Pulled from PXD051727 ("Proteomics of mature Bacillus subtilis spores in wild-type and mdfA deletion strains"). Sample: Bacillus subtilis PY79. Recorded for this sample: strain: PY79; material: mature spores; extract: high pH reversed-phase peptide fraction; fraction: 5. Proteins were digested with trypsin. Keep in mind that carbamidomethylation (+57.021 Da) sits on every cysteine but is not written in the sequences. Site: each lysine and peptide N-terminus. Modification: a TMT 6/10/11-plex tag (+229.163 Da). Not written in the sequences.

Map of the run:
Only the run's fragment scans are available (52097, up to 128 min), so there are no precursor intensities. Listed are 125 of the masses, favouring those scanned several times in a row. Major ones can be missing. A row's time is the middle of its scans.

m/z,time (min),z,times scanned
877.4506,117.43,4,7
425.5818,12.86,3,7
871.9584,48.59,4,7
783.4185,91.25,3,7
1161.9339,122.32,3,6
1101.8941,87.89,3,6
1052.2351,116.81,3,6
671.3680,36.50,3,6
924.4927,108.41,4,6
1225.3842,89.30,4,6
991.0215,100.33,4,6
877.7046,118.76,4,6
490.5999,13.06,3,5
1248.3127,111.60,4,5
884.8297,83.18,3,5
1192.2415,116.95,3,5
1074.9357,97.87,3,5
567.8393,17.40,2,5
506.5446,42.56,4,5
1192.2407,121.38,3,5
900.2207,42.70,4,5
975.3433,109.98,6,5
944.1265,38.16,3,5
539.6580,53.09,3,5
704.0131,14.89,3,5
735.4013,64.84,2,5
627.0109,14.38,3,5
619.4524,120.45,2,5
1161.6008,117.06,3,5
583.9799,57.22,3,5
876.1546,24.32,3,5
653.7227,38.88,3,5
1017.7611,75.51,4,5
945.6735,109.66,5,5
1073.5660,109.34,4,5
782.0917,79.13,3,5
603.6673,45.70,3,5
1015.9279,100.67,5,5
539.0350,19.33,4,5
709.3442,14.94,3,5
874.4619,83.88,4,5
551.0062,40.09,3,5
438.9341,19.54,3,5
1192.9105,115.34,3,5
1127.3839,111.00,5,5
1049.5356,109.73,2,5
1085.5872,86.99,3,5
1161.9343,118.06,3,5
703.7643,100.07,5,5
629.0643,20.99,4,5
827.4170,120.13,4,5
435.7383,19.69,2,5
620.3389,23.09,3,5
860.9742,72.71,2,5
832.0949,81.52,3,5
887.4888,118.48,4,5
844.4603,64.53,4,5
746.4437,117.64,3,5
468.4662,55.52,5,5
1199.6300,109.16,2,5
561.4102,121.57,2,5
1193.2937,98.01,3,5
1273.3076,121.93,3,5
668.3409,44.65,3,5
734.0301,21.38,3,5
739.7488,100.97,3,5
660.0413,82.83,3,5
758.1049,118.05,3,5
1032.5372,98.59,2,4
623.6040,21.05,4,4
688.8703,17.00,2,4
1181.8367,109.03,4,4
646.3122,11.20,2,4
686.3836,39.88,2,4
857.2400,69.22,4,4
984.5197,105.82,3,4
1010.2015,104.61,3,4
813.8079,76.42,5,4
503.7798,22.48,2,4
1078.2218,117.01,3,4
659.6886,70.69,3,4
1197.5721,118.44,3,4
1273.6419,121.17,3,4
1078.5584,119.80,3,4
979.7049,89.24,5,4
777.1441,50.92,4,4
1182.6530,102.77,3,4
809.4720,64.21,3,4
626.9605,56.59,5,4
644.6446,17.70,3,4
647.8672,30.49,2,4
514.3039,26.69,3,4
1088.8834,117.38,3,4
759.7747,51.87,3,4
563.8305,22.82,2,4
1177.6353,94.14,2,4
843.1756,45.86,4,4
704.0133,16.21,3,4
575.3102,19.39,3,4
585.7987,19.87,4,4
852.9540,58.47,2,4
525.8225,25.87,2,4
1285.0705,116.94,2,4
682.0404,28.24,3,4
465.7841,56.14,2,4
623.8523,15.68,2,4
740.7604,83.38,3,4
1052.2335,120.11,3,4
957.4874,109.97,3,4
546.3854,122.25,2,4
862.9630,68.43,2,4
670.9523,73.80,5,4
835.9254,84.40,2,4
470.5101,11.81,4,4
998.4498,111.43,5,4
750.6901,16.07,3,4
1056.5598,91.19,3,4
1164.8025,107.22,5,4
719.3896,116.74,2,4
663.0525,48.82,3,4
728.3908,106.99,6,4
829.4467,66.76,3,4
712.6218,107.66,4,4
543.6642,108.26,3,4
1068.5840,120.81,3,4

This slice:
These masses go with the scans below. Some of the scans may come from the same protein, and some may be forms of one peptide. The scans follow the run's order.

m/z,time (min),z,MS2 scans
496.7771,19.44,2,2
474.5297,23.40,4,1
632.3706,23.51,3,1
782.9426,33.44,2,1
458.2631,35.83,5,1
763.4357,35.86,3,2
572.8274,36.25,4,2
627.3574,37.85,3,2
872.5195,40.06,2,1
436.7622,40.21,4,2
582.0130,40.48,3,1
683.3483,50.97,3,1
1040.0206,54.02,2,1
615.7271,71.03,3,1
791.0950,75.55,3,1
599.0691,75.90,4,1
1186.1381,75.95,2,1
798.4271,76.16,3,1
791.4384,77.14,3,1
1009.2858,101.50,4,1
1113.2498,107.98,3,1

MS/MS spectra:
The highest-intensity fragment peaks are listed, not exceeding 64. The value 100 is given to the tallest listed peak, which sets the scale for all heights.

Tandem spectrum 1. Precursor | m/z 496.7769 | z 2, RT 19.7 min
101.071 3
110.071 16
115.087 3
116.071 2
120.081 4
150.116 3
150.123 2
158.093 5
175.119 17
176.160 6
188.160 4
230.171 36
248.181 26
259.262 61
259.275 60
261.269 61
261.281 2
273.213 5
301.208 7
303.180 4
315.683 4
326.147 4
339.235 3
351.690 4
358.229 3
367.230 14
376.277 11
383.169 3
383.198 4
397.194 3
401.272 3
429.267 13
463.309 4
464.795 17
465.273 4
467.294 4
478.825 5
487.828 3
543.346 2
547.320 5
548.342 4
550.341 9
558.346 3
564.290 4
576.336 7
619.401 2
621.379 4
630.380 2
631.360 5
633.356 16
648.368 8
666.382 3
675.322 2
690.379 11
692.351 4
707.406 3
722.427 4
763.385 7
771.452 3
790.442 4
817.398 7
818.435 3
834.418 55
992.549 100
Potential peptides:
1. AQFGGQR (0.99)
Annotation:
- immonium Q, 101.071
- immonium F, 120.081
- y1-NH3, 158.093
- y1, 175.119
- intact tag, 230.171
- a1, 273.213
- b1, 301.208
- y2, 303.180
- a2, 401.272
- b2, 429.267
- a3, 548.342
- y5, 564.290
- b3, 576.336
- b4, 633.356
- y6-NH3, 675.322
- b5, 690.379
- y6, 692.351
- a6, 790.442
- b6, 818.435
- prec, 992.549
Probably co-isolated: HPTTVTASSK (3+, m/z 496.29): y1 376.277, y2 463.309, y3 550.341, y4 621.379, b4 666.382, y5 722.427

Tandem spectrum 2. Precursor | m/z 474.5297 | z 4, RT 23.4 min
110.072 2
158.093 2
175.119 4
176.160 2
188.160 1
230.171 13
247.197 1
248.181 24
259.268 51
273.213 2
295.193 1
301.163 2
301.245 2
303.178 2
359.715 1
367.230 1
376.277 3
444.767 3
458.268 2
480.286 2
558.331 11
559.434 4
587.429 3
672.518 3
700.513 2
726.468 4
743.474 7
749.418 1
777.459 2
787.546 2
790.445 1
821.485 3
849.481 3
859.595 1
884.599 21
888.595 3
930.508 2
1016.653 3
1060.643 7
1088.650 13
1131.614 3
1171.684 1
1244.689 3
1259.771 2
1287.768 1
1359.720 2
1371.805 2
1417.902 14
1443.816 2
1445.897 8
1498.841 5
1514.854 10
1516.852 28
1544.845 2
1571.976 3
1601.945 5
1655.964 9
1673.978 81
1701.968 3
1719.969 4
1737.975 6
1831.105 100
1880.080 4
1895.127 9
Potential peptides:
1. KISEGDKM(ox)AGR (0.90)
Annotation:
- y1-NH3, 158.093
- y1, 175.119
- intact tag, 230.171
- y3, 303.178
- a1, 559.434
- b1, 587.429
- a2, 672.518
- b2, 700.513
- y5-CH4SO, 743.474
- b3, 787.546
- y5-NH3, 790.445
- y10-CH4SO, 1244.689
- a7, 1417.902
- b7, 1445.897

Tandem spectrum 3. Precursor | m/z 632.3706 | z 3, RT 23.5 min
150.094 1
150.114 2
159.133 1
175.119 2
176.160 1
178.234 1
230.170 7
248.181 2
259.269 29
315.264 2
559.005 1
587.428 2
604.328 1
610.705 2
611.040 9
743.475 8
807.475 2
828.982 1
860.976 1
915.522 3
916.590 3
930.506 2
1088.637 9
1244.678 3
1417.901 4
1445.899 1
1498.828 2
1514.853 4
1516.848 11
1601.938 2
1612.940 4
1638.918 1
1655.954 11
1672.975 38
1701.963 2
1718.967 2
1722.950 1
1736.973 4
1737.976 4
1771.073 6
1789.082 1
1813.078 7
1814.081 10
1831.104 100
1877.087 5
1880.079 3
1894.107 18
Same neutral mass as scan 2, in a different charge state and at about the same time. The peaks in common include that scan's b1, b7 and y1.
Potential peptides:
1. KISEGDKM(ox)AGR (0.90)
Annotation:
- y1, 175.119
- intact tag, 230.170
- b1, 587.428
- prec-CH4SO+++, 611.040
- y5-CH4SO, 743.475
- y5, 807.475
- y7-CH4SO, 915.522
- b4, 916.590
- b6, 1088.637
- y10-CH4SO, 1244.678
- a7, 1417.901
- b7, 1445.899

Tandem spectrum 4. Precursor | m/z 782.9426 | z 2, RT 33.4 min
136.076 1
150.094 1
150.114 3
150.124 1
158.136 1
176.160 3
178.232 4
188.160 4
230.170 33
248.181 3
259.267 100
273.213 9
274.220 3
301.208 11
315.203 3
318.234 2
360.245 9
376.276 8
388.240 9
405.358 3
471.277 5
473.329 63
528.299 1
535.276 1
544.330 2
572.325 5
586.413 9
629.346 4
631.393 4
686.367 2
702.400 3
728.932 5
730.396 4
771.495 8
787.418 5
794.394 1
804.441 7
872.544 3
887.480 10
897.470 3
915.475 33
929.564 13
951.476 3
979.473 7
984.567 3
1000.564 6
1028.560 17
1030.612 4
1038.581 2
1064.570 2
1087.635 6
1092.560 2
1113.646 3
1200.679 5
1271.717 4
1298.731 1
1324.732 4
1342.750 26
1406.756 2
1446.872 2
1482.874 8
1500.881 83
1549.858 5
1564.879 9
Potential peptides:
1. ASM(ox)TGTGQLPK (0.99)
Annotation:
- intact tag, 230.170
- a1, 273.213
- b1, 301.208
- a2, 360.245
- y1, 376.276
- b2, 388.240
- b3-CH4SO, 471.277
- y2, 473.329
- b3, 535.276
- b4-CH4SO, 572.325
- y3, 586.413
- b5-CH4SO, 629.346
- b6-CH4SO, 730.396
- y5, 771.495
- b7-CH4SO, 787.418
- b6, 794.394
- y6, 872.544
- b8-CH4SO, 915.475
- y7, 929.564
- a8, 951.476
- b8, 979.473
- b9-CH4SO, 1028.560
- y8, 1030.612
- b9, 1092.560
- y9-CH4SO, 1113.646
- y10-CH4SO, 1200.679
- prec, 1564.879

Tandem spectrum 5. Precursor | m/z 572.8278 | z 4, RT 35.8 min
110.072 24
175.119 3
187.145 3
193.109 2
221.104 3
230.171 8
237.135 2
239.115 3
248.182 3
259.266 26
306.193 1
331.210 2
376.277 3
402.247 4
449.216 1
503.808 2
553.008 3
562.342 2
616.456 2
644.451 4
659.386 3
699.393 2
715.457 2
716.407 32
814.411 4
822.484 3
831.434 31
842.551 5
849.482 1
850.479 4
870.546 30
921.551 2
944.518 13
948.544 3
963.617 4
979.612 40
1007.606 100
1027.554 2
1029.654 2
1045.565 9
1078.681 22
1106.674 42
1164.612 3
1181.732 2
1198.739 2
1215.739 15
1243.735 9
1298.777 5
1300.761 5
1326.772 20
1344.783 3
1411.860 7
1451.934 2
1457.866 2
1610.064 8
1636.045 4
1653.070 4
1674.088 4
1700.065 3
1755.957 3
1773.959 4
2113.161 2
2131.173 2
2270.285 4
Potential peptides:
1. GKPEHVHTLN(deam)GSGLAVGR (0.99)
Annotation:
- immonium H, 110.072
- y1, 175.119
- internal-HT-H2O, 221.104
- intact tag, 230.171
- internal-HV, 237.135
- internal-HT, 239.115
- y3, 331.210
- y4, 402.247
- a2, 616.456
- b2, 644.451
- y7, 659.386
- y8, 716.407
- y9-NH3, 814.411
- y9, 831.434
- a4, 842.551
- b4, 870.546
- y10, 944.518
- a5, 979.612
- b5, 1007.606
- y11-H2O, 1027.554
- y11, 1045.565
- a6, 1078.681
- b6, 1106.674
- y12-H2O, 1164.612
- a7, 1215.739
- b7, 1243.735
- b8-H2O, 1326.772
- b8, 1344.783
- b9, 1457.866
- b13-H2O, 1755.957
- b13, 1773.959

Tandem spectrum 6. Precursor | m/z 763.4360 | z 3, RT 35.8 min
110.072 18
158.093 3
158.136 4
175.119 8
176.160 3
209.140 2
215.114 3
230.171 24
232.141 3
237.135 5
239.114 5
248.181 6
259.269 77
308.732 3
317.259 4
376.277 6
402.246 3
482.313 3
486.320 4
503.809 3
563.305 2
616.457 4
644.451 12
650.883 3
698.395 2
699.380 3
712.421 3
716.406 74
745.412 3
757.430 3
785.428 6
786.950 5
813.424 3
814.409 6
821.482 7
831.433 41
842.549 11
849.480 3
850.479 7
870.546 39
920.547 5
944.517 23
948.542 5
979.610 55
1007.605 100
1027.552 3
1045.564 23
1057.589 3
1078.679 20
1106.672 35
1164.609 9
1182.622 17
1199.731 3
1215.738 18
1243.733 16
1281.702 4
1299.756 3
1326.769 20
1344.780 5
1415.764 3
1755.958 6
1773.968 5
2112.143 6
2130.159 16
Same neutral mass as scan 5, in a different charge state and at about the same time. Recurring here: scan 5's b8, b13, y1, y4, y8, y9, y10 and y11.
Potential peptides:
1. GKPEHVHTLN(deam)GSGLAVGR (0.99)
Annotation:
- immonium H, 110.072
- y1-NH3, 158.093
- y1, 175.119
- internal-HV-CO, 209.140
- y2-NH3, 215.114
- intact tag, 230.171
- y2, 232.141
- internal-HV, 237.135
- internal-HT, 239.114
- y4, 402.246
- a2, 616.457
- b2, 644.451
- y8-H2O, 698.395
- y8-NH3, 699.380
- y8, 716.406
- prec-H2O+++, 757.430
- b10++, 786.950
- y9-H2O, 813.424
- y9-NH3, 814.409
- y9, 831.433
- a4, 842.549
- b4, 870.546
- y10, 944.517
- a5, 979.610
- b5, 1007.605
- y11-H2O, 1027.552
- y11, 1045.564
- b17++, 1057.589
- a6, 1078.679
- b6, 1106.672
- y12-H2O, 1164.609
- y12, 1182.622
- a7, 1215.738
- b7, 1243.733
- y13, 1281.702
- b8-H2O, 1326.769
- b8, 1344.780
- b13-H2O, 1755.958
- b13, 1773.968

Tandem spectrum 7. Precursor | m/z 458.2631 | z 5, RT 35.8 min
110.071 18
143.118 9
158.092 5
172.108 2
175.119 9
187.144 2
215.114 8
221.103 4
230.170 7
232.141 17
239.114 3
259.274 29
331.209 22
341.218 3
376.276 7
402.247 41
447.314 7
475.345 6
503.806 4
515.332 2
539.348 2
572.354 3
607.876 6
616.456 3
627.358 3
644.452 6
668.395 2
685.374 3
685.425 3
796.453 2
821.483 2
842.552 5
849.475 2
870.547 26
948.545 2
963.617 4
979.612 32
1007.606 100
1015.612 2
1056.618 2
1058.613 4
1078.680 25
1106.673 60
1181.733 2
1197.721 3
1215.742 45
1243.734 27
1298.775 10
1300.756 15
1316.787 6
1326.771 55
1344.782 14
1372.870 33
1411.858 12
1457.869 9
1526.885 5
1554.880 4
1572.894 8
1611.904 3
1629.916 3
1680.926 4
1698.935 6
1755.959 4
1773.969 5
Relative to scan 5, this peptide measures about 1.00 Da lighter. Shared peaks include scan 5's b5, b6, b7, b8, b9, y1, y3 and y4.
Potential peptides:
1. GKPEHVHTLNGSGLAVGR (0.90)
Annotation:
- immonium H, 110.071
- y1-NH3, 158.092
- y1, 175.119
- y2-NH3, 215.114
- internal-HT-H2O, 221.103
- intact tag, 230.170
- y2, 232.141
- internal-HT, 239.114
- y3, 331.209
- internal-GLAV, 341.218
- y4, 402.247
- y5, 515.332
- y6, 572.354
- a2, 616.456
- b2, 644.452
- a4, 842.552
- b12-H2O++, 849.475
- b4, 870.547
- a5, 979.612
- b5, 1007.606
- a6, 1078.680
- b6, 1106.673
- a7, 1215.742
- b7, 1243.734
- a8, 1316.787
- b8-H2O, 1326.771
- b8, 1344.782
- b9, 1457.869
- b10-NH3, 1554.880
- b11-NH3, 1611.904
- b12-NH3, 1698.935
- b13-NH3, 1755.959

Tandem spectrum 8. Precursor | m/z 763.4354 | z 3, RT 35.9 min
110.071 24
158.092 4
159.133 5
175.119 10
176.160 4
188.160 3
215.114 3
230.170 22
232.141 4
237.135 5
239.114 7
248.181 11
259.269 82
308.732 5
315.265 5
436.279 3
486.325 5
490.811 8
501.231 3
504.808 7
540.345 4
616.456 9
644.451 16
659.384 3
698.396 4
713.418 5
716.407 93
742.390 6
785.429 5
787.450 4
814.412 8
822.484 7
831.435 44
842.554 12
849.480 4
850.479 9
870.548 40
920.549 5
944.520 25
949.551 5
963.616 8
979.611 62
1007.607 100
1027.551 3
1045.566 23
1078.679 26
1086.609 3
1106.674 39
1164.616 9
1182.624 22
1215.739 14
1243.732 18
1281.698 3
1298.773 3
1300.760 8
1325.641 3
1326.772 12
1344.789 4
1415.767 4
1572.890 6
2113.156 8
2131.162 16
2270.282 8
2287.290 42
The same precursor as scan 6 and at about the same time. Shared peaks include that scan's y1, y2, y8, y9, y10, y11, y12 and y13.
Potential peptides:
1. GKPEHVHTLN(deam)GSGLAVGR (0.99)
Annotation:
- immonium H, 110.071
- y1-NH3, 158.092
- y1, 175.119
- y2-NH3, 215.114
- intact tag, 230.170
- y2, 232.141
- internal-HV, 237.135
- internal-HT, 239.114
- a2, 616.456
- b2, 644.451
- y7, 659.384
- y8-H2O, 698.396
- y8, 716.407
- y9-NH3, 814.412
- y9, 831.435
- a4, 842.554
- b4, 870.548
- y10, 944.520
- a5, 979.611
- b5, 1007.607
- y11-H2O, 1027.551
- y11, 1045.566
- a6, 1078.679
- b6, 1106.674
- y12-H2O, 1164.616
- y12, 1182.624
- a7, 1215.739
- b7, 1243.732
- y13, 1281.698
- b8-H2O, 1326.772
- b8, 1344.789
- b10, 1572.890

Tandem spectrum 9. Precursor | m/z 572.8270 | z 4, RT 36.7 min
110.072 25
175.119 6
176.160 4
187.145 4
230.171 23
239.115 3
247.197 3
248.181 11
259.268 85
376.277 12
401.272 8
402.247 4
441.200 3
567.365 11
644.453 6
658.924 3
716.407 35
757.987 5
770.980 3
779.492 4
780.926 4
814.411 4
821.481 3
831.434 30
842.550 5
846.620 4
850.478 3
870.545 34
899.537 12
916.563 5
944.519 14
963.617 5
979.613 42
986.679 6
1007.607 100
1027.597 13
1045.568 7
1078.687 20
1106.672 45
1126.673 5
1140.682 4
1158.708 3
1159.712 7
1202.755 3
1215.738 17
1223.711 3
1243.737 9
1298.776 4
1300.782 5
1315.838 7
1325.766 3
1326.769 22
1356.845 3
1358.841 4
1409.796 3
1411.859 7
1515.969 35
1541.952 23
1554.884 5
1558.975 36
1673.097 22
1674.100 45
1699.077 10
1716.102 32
The same precursor as scan 5. Recurring here: scan 5's b6, b7, y1, y4, y8, y9, y10 and y11.
Potential peptides:
1. GKPEHVHTLN(deam)GSGLAVGR (0.99)
Annotation:
- immonium H, 110.072
- y1, 175.119
- intact tag, 230.171
- y4, 402.247
- b2, 644.453
- y8, 716.407
- y9-NH3, 814.411
- y9, 831.434
- a4, 842.550
- b4, 870.545
- y10, 944.519
- a5, 979.613
- b5, 1007.607
- y11, 1045.568
- a6, 1078.687
- b6, 1106.672
- a7, 1215.738
- b7, 1243.737
- b8-H2O, 1326.769
- b10-H2O, 1554.884

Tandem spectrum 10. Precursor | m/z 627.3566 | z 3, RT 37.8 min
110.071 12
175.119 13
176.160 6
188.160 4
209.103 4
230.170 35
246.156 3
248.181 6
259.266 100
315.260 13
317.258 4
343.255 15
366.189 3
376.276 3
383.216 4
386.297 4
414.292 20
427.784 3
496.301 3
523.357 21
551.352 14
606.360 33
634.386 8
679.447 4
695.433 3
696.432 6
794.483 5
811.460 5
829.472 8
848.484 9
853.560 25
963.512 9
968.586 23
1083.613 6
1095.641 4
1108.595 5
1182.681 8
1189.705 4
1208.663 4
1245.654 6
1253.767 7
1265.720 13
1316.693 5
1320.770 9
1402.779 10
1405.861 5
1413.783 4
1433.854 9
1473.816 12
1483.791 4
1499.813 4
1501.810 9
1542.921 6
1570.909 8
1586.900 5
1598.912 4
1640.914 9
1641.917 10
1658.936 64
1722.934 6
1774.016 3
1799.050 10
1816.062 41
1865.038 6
Potential peptides:
1. LAHM(ox)VDDKLHAR (0.99)
Annotation:
- immonium H, 110.071
- y1, 175.119
- intact tag, 230.170
- y2, 246.156
- a1, 315.260
- b1, 343.255
- y3-NH3, 366.189
- y3, 383.216
- a2, 386.297
- b2, 414.292
- y4, 496.301
- a3, 523.357
- b3, 551.352
- b4-CH4SO, 634.386
- internal-KLHA, 679.447
- b6-CH4SO, 848.484
- y5, 853.560
- b7-CH4SO, 963.512
- y6, 968.586
- y7, 1083.613
- y8, 1182.681
- y9-CH4SO, 1265.720
- b8-CH4SO, 1320.770
- y10-CH4SO, 1402.779
- b9-CH4SO, 1433.854
- y11-CH4SO, 1473.816
- b10-CH4SO, 1570.909

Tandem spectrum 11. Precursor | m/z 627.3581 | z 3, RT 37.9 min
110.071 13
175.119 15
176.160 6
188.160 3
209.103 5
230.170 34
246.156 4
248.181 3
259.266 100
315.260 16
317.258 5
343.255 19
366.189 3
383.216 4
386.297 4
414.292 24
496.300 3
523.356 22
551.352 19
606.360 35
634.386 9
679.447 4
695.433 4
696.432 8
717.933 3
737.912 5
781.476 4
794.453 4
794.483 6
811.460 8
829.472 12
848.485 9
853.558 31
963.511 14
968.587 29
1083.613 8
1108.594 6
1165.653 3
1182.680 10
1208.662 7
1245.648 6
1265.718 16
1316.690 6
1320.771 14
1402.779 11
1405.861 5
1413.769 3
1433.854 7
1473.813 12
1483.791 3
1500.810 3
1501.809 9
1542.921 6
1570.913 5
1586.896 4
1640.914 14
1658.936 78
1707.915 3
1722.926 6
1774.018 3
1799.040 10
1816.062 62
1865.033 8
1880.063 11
The same precursor as scan 10 and at about the same time. Shared peaks include that scan's y1, y2, y3, y4, y5, y6, y7 and y8.
Potential peptides:
1. LAHM(ox)VDDKLHAR (0.99)
Annotation:
- immonium H, 110.071
- y1, 175.119
- intact tag, 230.170
- y2, 246.156
- a1, 315.260
- b1, 343.255
- y3-NH3, 366.189
- y3, 383.216
- a2, 386.297
- b2, 414.292
- y4, 496.300
- a3, 523.356
- b3, 551.352
- b4-CH4SO, 634.386
- internal-KLHA, 679.447
- b6-CH4SO, 848.485
- y5, 853.558
- b7-CH4SO, 963.511
- y6, 968.587
- y7, 1083.613
- y8-NH3, 1165.653
- y8, 1182.680
- y9-CH4SO, 1265.718
- b8-CH4SO, 1320.771
- y10-CH4SO, 1402.779
- b9-CH4SO, 1433.854
- y11-CH4SO, 1473.813
- b10-CH4SO, 1570.913
- prec, 1880.063

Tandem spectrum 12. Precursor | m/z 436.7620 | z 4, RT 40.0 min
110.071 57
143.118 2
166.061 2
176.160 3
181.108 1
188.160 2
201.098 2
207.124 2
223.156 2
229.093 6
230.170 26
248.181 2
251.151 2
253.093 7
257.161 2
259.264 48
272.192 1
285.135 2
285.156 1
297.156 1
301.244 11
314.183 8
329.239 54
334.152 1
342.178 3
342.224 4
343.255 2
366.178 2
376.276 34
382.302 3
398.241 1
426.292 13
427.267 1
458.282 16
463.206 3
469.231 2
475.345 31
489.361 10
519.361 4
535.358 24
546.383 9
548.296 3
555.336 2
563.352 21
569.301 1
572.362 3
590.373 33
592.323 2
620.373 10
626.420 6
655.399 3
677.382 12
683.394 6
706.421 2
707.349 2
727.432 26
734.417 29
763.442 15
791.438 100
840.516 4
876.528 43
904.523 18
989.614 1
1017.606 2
Potential peptides:
1. VPHGGGGIIHDVK (0.99)
Annotation:
- immonium H, 110.071
- internal-IH-CO, 223.156
- internal-GGGG, 229.093
- intact tag, 230.170
- internal-IH, 251.151
- internal-HD, 253.093
- internal-GGGI, 285.156
- a1, 301.244
- b1, 329.239
- internal-IHD, 366.178
- y1, 376.276
- b2, 426.292
- internal-PHGGGG, 463.206
- y2, 475.345
- a3, 535.358
- b3, 563.352
- y3-H2O, 572.362
- y3, 590.373
- b4, 620.373
- a6, 706.421
- y4, 727.432
- b6, 734.417
- a7, 763.442
- b7, 791.438
- y5, 840.516
- a8, 876.528
- b8, 904.523
- a9, 989.614
- b9, 1017.606

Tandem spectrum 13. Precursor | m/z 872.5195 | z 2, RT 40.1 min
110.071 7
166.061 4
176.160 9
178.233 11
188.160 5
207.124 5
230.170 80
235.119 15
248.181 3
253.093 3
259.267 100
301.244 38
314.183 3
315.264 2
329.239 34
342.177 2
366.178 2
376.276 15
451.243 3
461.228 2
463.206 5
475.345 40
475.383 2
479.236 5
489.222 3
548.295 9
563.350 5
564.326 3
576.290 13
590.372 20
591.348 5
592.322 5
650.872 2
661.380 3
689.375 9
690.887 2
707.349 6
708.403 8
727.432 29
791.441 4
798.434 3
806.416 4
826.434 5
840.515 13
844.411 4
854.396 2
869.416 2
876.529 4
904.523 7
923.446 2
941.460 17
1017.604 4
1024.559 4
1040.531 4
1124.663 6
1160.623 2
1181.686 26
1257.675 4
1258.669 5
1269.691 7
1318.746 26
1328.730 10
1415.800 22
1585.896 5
Same neutral mass as scan 12, in a different charge state and at about the same time. Recurring here: that scan's b7, b8, b9, y1, y2, y3, y4 and y5.
Potential peptides:
1. VPHGGGGIIHDVK (0.99)
Annotation:
- immonium H, 110.071
- internal-PH-CO, 207.124
- intact tag, 230.170
- internal-PH, 235.119
- internal-HD, 253.093
- a1, 301.244
- b1, 329.239
- internal-IHD, 366.178
- y1, 376.276
- internal-PHGGGG, 463.206
- y2, 475.345
- b3, 563.350
- y3, 590.372
- y10++, 591.348
- y11-H2O++, 650.872
- y12++, 708.403
- y4, 727.432
- b7, 791.441
- y5, 840.515
- a8, 876.529
- b8, 904.523
- b9, 1017.604
- y9, 1124.663
- y10, 1181.686
- b11, 1269.691
- y11, 1318.746
- y12, 1415.800

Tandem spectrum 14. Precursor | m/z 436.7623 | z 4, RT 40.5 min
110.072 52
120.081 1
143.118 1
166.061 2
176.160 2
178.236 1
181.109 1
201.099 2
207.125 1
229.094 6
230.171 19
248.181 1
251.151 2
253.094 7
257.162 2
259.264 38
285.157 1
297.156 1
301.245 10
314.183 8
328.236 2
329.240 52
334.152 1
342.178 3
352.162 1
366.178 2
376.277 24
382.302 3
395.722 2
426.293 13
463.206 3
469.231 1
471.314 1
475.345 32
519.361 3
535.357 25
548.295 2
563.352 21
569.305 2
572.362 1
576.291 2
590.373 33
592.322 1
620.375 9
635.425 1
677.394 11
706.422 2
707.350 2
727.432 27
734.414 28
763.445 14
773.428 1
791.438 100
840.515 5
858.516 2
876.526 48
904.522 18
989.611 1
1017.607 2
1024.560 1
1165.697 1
Same precursor as scan 12. Shared peaks include that scan's b7, b8, b9, y1, y2, y3, y4 and y5.
Potential peptides:
1. VPHGGGGIIHDVK (0.99)
Annotation:
- immonium H, 110.072
- internal-GGGG, 229.094
- intact tag, 230.171
- internal-IH, 251.151
- internal-HD, 253.094
- internal-GGGI, 285.157
- a1, 301.245
- b1, 329.240
- internal-HDV, 352.162
- internal-IHD, 366.178
- y1, 376.277
- b2, 426.293
- internal-PHGGGG, 463.206
- y2, 475.345
- a3, 535.357
- b3, 563.352
- y3-H2O, 572.362
- y3, 590.373
- b4, 620.375
- b5, 677.394
- a6, 706.422
- y4, 727.432
- b6, 734.414
- a7, 763.445
- b7-H2O, 773.428
- b7, 791.438
- y5, 840.515
- a8, 876.526
- b8, 904.522
- a9, 989.611
- b9, 1017.607

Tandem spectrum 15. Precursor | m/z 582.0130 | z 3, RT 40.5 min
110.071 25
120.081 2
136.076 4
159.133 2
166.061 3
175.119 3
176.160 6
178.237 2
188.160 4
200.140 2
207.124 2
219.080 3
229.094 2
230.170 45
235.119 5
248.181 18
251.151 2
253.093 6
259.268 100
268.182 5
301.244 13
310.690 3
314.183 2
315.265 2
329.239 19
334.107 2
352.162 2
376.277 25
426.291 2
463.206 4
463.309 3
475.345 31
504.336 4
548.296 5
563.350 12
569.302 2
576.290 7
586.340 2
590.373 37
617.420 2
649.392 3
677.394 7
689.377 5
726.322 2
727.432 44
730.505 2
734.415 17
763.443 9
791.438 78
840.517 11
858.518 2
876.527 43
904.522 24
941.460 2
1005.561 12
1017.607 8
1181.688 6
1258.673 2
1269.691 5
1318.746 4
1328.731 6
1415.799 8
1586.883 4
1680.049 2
The same neutral mass as scan 12, at another charge. Recurring here: that scan's b7, b8, b9, y1, y2, y3, y4 and y5.
Potential peptides:
1. VPHGGGGIIHDVK (0.99)
Annotation:
- immonium H, 110.071
- internal-PH-CO, 207.124
- internal-GGGG, 229.094
- intact tag, 230.170
- internal-PH, 235.119
- internal-IH, 251.151
- internal-HD, 253.093
- a1, 301.244
- b4++, 310.690
- b1, 329.239
- internal-HDV, 352.162
- y1, 376.277
- b2, 426.291
- internal-PHGGGG, 463.206
- y2, 475.345
- b3, 563.350
- y3, 590.373
- b5, 677.394
- y4, 727.432
- b6, 734.415
- a7, 763.443
- b7, 791.438
- y5, 840.517
- a8, 876.527
- b8, 904.522
- b9, 1017.607
- y10, 1181.688
- b11, 1269.691
- y11, 1318.746
- y12, 1415.799

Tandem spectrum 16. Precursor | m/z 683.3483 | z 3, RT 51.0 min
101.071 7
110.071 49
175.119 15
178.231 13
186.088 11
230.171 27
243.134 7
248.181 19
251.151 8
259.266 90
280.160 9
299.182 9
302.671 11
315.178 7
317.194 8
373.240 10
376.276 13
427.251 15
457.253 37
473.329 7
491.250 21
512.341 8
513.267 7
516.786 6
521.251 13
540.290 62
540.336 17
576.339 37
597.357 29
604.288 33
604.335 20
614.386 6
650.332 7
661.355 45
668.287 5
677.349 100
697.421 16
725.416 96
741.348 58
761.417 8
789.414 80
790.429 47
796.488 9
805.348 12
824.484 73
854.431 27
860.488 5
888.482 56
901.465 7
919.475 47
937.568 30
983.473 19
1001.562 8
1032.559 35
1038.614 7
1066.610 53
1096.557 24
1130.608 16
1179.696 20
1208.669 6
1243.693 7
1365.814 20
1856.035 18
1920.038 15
Potential peptides:
1. M(ox)NIGQVLELHM(diox)GMAAR (0.50)
2. M(ox)NIGQVLELHMGM(diox)AAR (0.40)
The doubt is over which residue is modified.
Annotation for the first candidate:
- immonium Q, 101.071
- immonium H, 110.071
- y1, 175.119
- intact tag, 230.171
- y3-H2O, 299.182
- y3, 317.194
- b2-CH4SO, 427.251
- b2, 491.250
- b3-CH4SO, 540.336
- a3, 576.339
- b4-CH4SO, 597.357
- b3, 604.335
- b4, 661.355
- y6, 668.287
- prec-H2O+++, 677.349
- b5-CH4SO, 725.416
- a5, 761.417
- b5, 789.414
- y7, 805.348
- b6-CH4SO, 824.484
- a6, 860.488
- b6, 888.482
- b7-CH4SO, 937.568
- b7, 1001.562
- b8-CH4SO, 1066.610
- b8, 1130.608
- b9-CH4SO, 1179.696
- b9, 1243.693

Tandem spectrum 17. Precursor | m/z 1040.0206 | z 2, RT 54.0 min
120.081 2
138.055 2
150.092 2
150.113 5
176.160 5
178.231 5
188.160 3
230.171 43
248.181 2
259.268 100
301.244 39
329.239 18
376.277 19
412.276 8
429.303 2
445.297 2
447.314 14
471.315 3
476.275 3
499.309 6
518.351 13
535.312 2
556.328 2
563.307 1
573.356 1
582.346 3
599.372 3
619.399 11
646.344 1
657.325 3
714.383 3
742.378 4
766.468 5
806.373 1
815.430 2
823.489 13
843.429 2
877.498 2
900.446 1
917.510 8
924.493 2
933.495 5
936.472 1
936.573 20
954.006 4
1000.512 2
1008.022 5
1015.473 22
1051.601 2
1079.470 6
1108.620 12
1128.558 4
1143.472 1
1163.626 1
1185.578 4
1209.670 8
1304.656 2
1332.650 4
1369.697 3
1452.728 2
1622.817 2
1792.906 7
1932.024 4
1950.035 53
Potential peptides:
1. VM(ox)SM(ox)CTGDLGFTAAK (0.99)
Annotation:
- immonium F, 120.081
- intact tag, 230.171
- a1, 301.244
- b1, 329.239
- y1, 376.277
- b2-CH4SO, 412.276
- y2-H2O, 429.303
- y2, 447.314
- b2, 476.275
- b3-CH4SO, 499.309
- y3, 518.351
- a3, 535.312
- b3, 563.307
- y4, 619.399
- b4-CH4SO, 646.344
- y5, 766.468
- b5-CH4SO, 806.373
- y6, 823.489
- y7, 936.573
- prec-CH4SO++, 1008.022
- y8, 1051.601
- b8-CH4SO, 1079.470
- y9, 1108.620
- b8, 1143.472
- y10, 1209.670
- y11, 1369.697

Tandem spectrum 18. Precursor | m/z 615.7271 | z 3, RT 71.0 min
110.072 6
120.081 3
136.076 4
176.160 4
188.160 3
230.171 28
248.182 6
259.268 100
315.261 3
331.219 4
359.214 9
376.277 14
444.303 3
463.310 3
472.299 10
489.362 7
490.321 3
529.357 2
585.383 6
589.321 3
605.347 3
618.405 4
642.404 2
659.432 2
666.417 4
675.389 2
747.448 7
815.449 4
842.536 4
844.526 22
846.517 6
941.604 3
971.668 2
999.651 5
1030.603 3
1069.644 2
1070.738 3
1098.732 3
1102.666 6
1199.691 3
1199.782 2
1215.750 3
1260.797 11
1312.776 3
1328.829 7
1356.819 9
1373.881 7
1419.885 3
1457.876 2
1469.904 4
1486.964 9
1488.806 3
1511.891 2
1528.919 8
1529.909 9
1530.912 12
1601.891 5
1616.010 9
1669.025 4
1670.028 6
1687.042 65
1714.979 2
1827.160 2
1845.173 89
Potential peptides:
1. ELIGKVEELK (0.99)
Annotation:
- intact tag, 230.171
- a1, 331.219
- b1, 359.214
- y1, 376.277
- a2, 444.303
- b2, 472.299
- y2, 489.362
- b3, 585.383
- y3, 618.405
- b4, 642.404
- y4, 747.448
- y5, 846.517
- a6, 1070.738
- b6, 1098.732
- y7, 1260.797
- a8, 1328.829
- b8, 1356.819
- y8, 1373.881
- b9, 1469.904
- y9, 1486.964
- prec, 1845.173

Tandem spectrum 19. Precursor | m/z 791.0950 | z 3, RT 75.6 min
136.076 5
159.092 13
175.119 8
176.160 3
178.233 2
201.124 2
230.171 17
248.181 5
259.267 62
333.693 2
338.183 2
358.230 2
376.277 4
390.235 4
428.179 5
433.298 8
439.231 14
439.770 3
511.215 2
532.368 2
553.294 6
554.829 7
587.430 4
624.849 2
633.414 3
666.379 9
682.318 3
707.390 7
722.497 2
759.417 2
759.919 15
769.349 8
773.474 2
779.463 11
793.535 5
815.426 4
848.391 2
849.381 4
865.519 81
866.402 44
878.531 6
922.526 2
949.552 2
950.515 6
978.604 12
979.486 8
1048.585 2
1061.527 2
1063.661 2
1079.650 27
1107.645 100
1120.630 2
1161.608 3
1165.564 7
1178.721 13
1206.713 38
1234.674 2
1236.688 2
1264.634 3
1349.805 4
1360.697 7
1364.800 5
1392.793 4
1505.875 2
Potential peptides:
1. KYDIEVWIPSQDTYR (0.99)
Annotation:
- immonium Y, 136.076
- immonium W, 159.092
- y1, 175.119
- intact tag, 230.171
- y2, 338.183
- internal-PSQD, 428.179
- y3, 439.231
- b1, 587.430
- y5, 682.318
- a2, 722.497
- y6, 769.349
- y7-H2O, 848.391
- y7-NH3, 849.381
- b3, 865.519
- y7, 866.402
- b4, 978.604
- y8, 979.486
- a5, 1079.650
- b5, 1107.645
- y9, 1165.564
- a6, 1178.721
- b6, 1206.713
- y10, 1264.634
- a7, 1364.800
- b7, 1392.793
- b8, 1505.875

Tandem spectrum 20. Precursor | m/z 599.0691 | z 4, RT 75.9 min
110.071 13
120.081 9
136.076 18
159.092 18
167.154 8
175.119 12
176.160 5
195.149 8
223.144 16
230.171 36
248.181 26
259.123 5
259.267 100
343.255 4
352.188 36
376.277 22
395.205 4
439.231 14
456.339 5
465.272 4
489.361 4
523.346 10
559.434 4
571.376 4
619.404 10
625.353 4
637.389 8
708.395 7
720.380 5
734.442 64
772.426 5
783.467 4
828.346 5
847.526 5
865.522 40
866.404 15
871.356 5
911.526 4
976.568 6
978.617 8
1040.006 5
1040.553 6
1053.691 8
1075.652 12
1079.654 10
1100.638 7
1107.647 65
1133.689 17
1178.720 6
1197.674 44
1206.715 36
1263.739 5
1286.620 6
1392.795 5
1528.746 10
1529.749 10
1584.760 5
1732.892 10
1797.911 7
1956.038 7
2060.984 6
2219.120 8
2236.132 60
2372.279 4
Compared with scan 19, the neutral mass is about 21.98 Da heavier. The peaks in common include that scan's b3, b5, b6, b7, y1 and y3. Moved by the same mass: that scan's y10 to 1286.620.
Potential peptides:
1. KYDIEVWIPSQDTYR with a sodium ion in place of a proton (+21.982 Da); the site is not settled (0.90)
Annotation:
- immonium Y, 136.076
- immonium W, 159.092
- y1, 175.119
- intact tag, 230.171
- y3, 439.231
- a1, 559.434
- b3, 865.522
- y7-NH3, 871.356
- a5, 1079.654
- b5, 1107.647
- a6, 1178.720
- b6, 1206.715
- y10, 1286.620
- b7, 1392.795
- y12, 1528.746
- y12 isotope, 1529.749

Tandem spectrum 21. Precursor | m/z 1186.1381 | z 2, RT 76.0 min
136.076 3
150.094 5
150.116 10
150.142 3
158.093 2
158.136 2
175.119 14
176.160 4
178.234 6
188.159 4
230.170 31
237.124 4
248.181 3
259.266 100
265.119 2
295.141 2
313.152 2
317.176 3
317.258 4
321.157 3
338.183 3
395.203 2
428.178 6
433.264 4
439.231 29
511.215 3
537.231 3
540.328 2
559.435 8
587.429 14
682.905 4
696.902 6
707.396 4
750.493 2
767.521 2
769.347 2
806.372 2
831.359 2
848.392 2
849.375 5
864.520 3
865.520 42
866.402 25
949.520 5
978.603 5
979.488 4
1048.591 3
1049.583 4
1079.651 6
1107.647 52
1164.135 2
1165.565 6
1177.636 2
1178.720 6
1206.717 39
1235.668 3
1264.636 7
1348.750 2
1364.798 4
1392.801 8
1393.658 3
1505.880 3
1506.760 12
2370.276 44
The same neutral mass as scan 19, at another charge and at about the same time. Shared peaks include that scan's y1, y2, y3, y6, y7, y8, y9 and y10.
Potential peptides:
1. KYDIEVWIPSQDTYR (0.99)
Annotation:
- immonium Y, 136.076
- y1-NH3, 158.093
- y1, 175.119
- intact tag, 230.170
- internal-TY-CO, 237.124
- internal-TY, 265.119
- internal-PSQ-H2O, 295.141
- internal-PSQ, 313.152
- y2-NH3, 321.157
- y2, 338.183
- internal-PSQD, 428.178
- y3, 439.231
- y4-NH3, 537.231
- a1, 559.435
- b1, 587.429
- b7++, 696.902
- b2, 750.493
- y6, 769.347
- y7-H2O, 848.392
- y7-NH3, 849.375
- b3, 865.520
- y7, 866.402
- b4, 978.603
- y8, 979.488
- a5, 1079.651
- b5, 1107.647
- y9, 1165.565
- prec-NH3++, 1177.636
- a6, 1178.720
- b6, 1206.717
- y10, 1264.636
- a7, 1364.798
- b7, 1392.801
- b8, 1505.880
- y12, 1506.760

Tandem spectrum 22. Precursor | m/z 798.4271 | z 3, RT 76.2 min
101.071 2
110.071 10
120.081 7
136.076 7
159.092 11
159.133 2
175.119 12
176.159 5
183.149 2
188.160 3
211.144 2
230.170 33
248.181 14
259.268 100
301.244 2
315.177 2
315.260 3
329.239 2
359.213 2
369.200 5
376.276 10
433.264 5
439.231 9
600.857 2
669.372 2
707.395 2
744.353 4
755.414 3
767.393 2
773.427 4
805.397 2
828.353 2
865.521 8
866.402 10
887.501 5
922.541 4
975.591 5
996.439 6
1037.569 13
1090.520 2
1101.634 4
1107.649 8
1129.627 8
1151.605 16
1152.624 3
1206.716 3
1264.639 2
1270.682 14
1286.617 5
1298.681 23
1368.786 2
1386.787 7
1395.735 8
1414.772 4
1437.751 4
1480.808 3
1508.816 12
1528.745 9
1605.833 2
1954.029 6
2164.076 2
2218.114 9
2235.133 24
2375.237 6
Potential peptides:
1. KYDIEVWIPSQDTYR and a sodium ion in place of a proton (+21.982 Da), position not fixed by the fragments (0.40)
Annotation:
- immonium Q, 101.071
- immonium Y, 136.076
- immonium W, 159.092
- y1, 175.119
- intact tag, 230.170
- b3++, 433.264
- y3, 439.231
- b3, 865.521
- y7, 866.402
- a5, 1101.634
- b5, 1129.627
- y10, 1264.639
- a7, 1386.787
- b7, 1414.772
- y12, 1528.745

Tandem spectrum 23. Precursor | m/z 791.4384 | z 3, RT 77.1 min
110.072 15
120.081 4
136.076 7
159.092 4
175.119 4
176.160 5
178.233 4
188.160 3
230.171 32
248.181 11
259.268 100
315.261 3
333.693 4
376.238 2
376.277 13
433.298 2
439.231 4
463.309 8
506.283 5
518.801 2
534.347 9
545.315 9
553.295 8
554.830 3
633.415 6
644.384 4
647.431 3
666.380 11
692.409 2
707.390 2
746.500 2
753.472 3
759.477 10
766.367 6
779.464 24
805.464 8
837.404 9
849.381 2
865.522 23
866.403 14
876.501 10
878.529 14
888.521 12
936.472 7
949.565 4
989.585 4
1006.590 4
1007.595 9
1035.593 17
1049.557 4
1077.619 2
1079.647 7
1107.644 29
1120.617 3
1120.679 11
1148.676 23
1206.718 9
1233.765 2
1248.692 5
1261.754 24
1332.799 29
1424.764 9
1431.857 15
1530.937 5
Potential peptides:
1. KYDIEVWIPSQDTYR as its M+1 isotope (0.55)
Annotation:
- immonium Y, 136.076
- immonium W, 159.092
- y1, 175.119
- intact tag, 230.171
- y3, 439.231
- y7-NH3, 849.381
- b3, 865.522
- y7, 866.403
- a5, 1079.647
- b5, 1107.644
- b6, 1206.718

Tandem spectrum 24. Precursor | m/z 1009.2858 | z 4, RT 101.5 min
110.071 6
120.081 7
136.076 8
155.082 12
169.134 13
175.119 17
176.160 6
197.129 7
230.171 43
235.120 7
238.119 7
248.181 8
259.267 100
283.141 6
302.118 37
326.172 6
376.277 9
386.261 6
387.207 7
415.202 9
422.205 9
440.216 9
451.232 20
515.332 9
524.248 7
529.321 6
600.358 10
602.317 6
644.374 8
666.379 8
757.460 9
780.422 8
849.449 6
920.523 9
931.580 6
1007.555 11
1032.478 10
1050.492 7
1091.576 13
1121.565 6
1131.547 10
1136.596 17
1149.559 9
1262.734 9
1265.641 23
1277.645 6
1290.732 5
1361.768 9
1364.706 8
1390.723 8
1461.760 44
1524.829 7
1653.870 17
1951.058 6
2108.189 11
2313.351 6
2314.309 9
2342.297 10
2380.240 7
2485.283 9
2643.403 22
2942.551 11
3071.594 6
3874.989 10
Potential peptides:
1. WGEKPSFAYEPKPHWDIADELGILDFER as its M+1 isotope (0.99)
Annotation:
- immonium H, 110.071
- immonium F, 120.081
- immonium Y, 136.076
- y1, 175.119
- intact tag, 230.171
- y3, 451.232
- b3, 602.317
- y7, 849.449
- y9, 1091.576
- a7, 1262.734
- y11, 1277.645
- b7, 1290.732
- b8, 1361.768
- y12, 1390.723
- b9, 1524.829
- b10, 1653.870
- b12, 2108.189
- a14, 2314.309
- b14, 2342.297
- y18, 2380.240
- b16, 2643.403
- b19, 2942.551
- b20, 3071.594

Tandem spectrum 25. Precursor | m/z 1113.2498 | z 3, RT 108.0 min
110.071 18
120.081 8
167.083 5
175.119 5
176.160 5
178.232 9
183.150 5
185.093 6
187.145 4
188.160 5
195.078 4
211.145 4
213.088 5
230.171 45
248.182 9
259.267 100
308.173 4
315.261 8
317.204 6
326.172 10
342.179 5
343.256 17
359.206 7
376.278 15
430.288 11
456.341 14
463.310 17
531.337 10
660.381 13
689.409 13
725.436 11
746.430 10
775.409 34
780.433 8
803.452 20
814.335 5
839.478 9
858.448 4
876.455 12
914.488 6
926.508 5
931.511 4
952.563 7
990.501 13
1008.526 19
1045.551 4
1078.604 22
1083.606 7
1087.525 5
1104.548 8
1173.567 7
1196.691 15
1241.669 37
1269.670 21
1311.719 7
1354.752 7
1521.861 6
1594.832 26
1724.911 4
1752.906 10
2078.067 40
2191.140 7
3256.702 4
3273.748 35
Potential peptides:
1. ILPEEDM(ox)PYLPDGTPIDIMLNPLGVPSR (0.90)
Annotation:
- y1, 175.119
- intact tag, 230.171
- a1, 315.261
- y3-NH3, 342.179
- b1, 343.256
- y3, 359.206
- b2, 456.341
- y7, 725.436
- y8, 839.478
- b6, 926.508
- y9, 952.563
- y10, 1083.606
- y11, 1196.691
- b9-CH4SO, 1269.670
- y12, 1311.719
- y14, 1521.861
- b12-CH4SO, 1594.832
- b14-CH4SO, 1752.906
- b17-CH4SO, 2078.067
- b18-CH4SO, 2191.140

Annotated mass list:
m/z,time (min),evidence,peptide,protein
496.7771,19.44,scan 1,AQFGGQR,rpoB
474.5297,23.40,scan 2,KISEGDKM(ox)AGR,rpoB
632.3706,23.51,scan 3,KISEGDKM(ox)AGR,rpoB
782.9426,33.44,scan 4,ASM(ox)TGTGQLPK,serS
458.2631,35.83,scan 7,GKPEHVHTLNGSGLAVGR,serS
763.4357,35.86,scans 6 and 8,GKPEHVHTLN(deam)GSGLAVGR,serS
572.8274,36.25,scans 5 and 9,GKPEHVHTLN(deam)GSGLAVGR,serS
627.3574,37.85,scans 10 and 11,LAHM(ox)VDDKLHAR,rpoB
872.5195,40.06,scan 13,VPHGGGGIIHDVK,rpoB
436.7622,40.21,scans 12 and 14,VPHGGGGIIHDVK,rpoB
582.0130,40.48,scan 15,VPHGGGGIIHDVK,rpoB
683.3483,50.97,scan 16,M(ox)NIGQVLELHM(diox)GMAAR (site uncertain),rpoB
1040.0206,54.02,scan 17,VM(ox)SM(ox)CTGDLGFTAAK,serS
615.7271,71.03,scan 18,ELIGKVEELK,serS
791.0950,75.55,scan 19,KYDIEVWIPSQDTYR,serS
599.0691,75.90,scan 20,KYDIEVWIPSQDTYR with a sodium ion in place of a proton (+21.982 Da); the site is not settled,serS
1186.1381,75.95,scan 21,KYDIEVWIPSQDTYR,serS
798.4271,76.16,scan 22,KYDIEVWIPSQDTYR with a sodium ion in place of a proton (+21.982 Da); the site is not settled (only a guess),"serS, if the peptide is right"
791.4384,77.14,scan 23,KYDIEVWIPSQDTYR as its M+1 isotope (uncertain),"serS, if the peptide is right"
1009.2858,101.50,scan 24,WGEKPSFAYEPKPHWDIADELGILDFER as its M+1 isotope,serS
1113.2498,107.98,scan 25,ILPEEDM(ox)PYLPDGTPIDIMLNPLGVPSR,rpoB

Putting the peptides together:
- Scans 1, 2, 3, 10, 11, 12, 13, 14, 15, 16 and 25: 6 peptides of DNA-directed RNA polymerase subunit beta (rpoB, P37870). These scans cover residues 879-891, 918-928, 938-981, 1040-1051 and 1068-1074 of its 1193 residues.
- Scans 4, 5, 6, 7, 8, 9, 17, 18, 19, 20, 21 and 24: 6 peptides of Serine--tRNA ligase (serS, P37464). These scans cover residues 40-49, 127-154, 203-213, 319-348 and 374-391 of its 425 residues. Scans 22 and 23 may belong here too.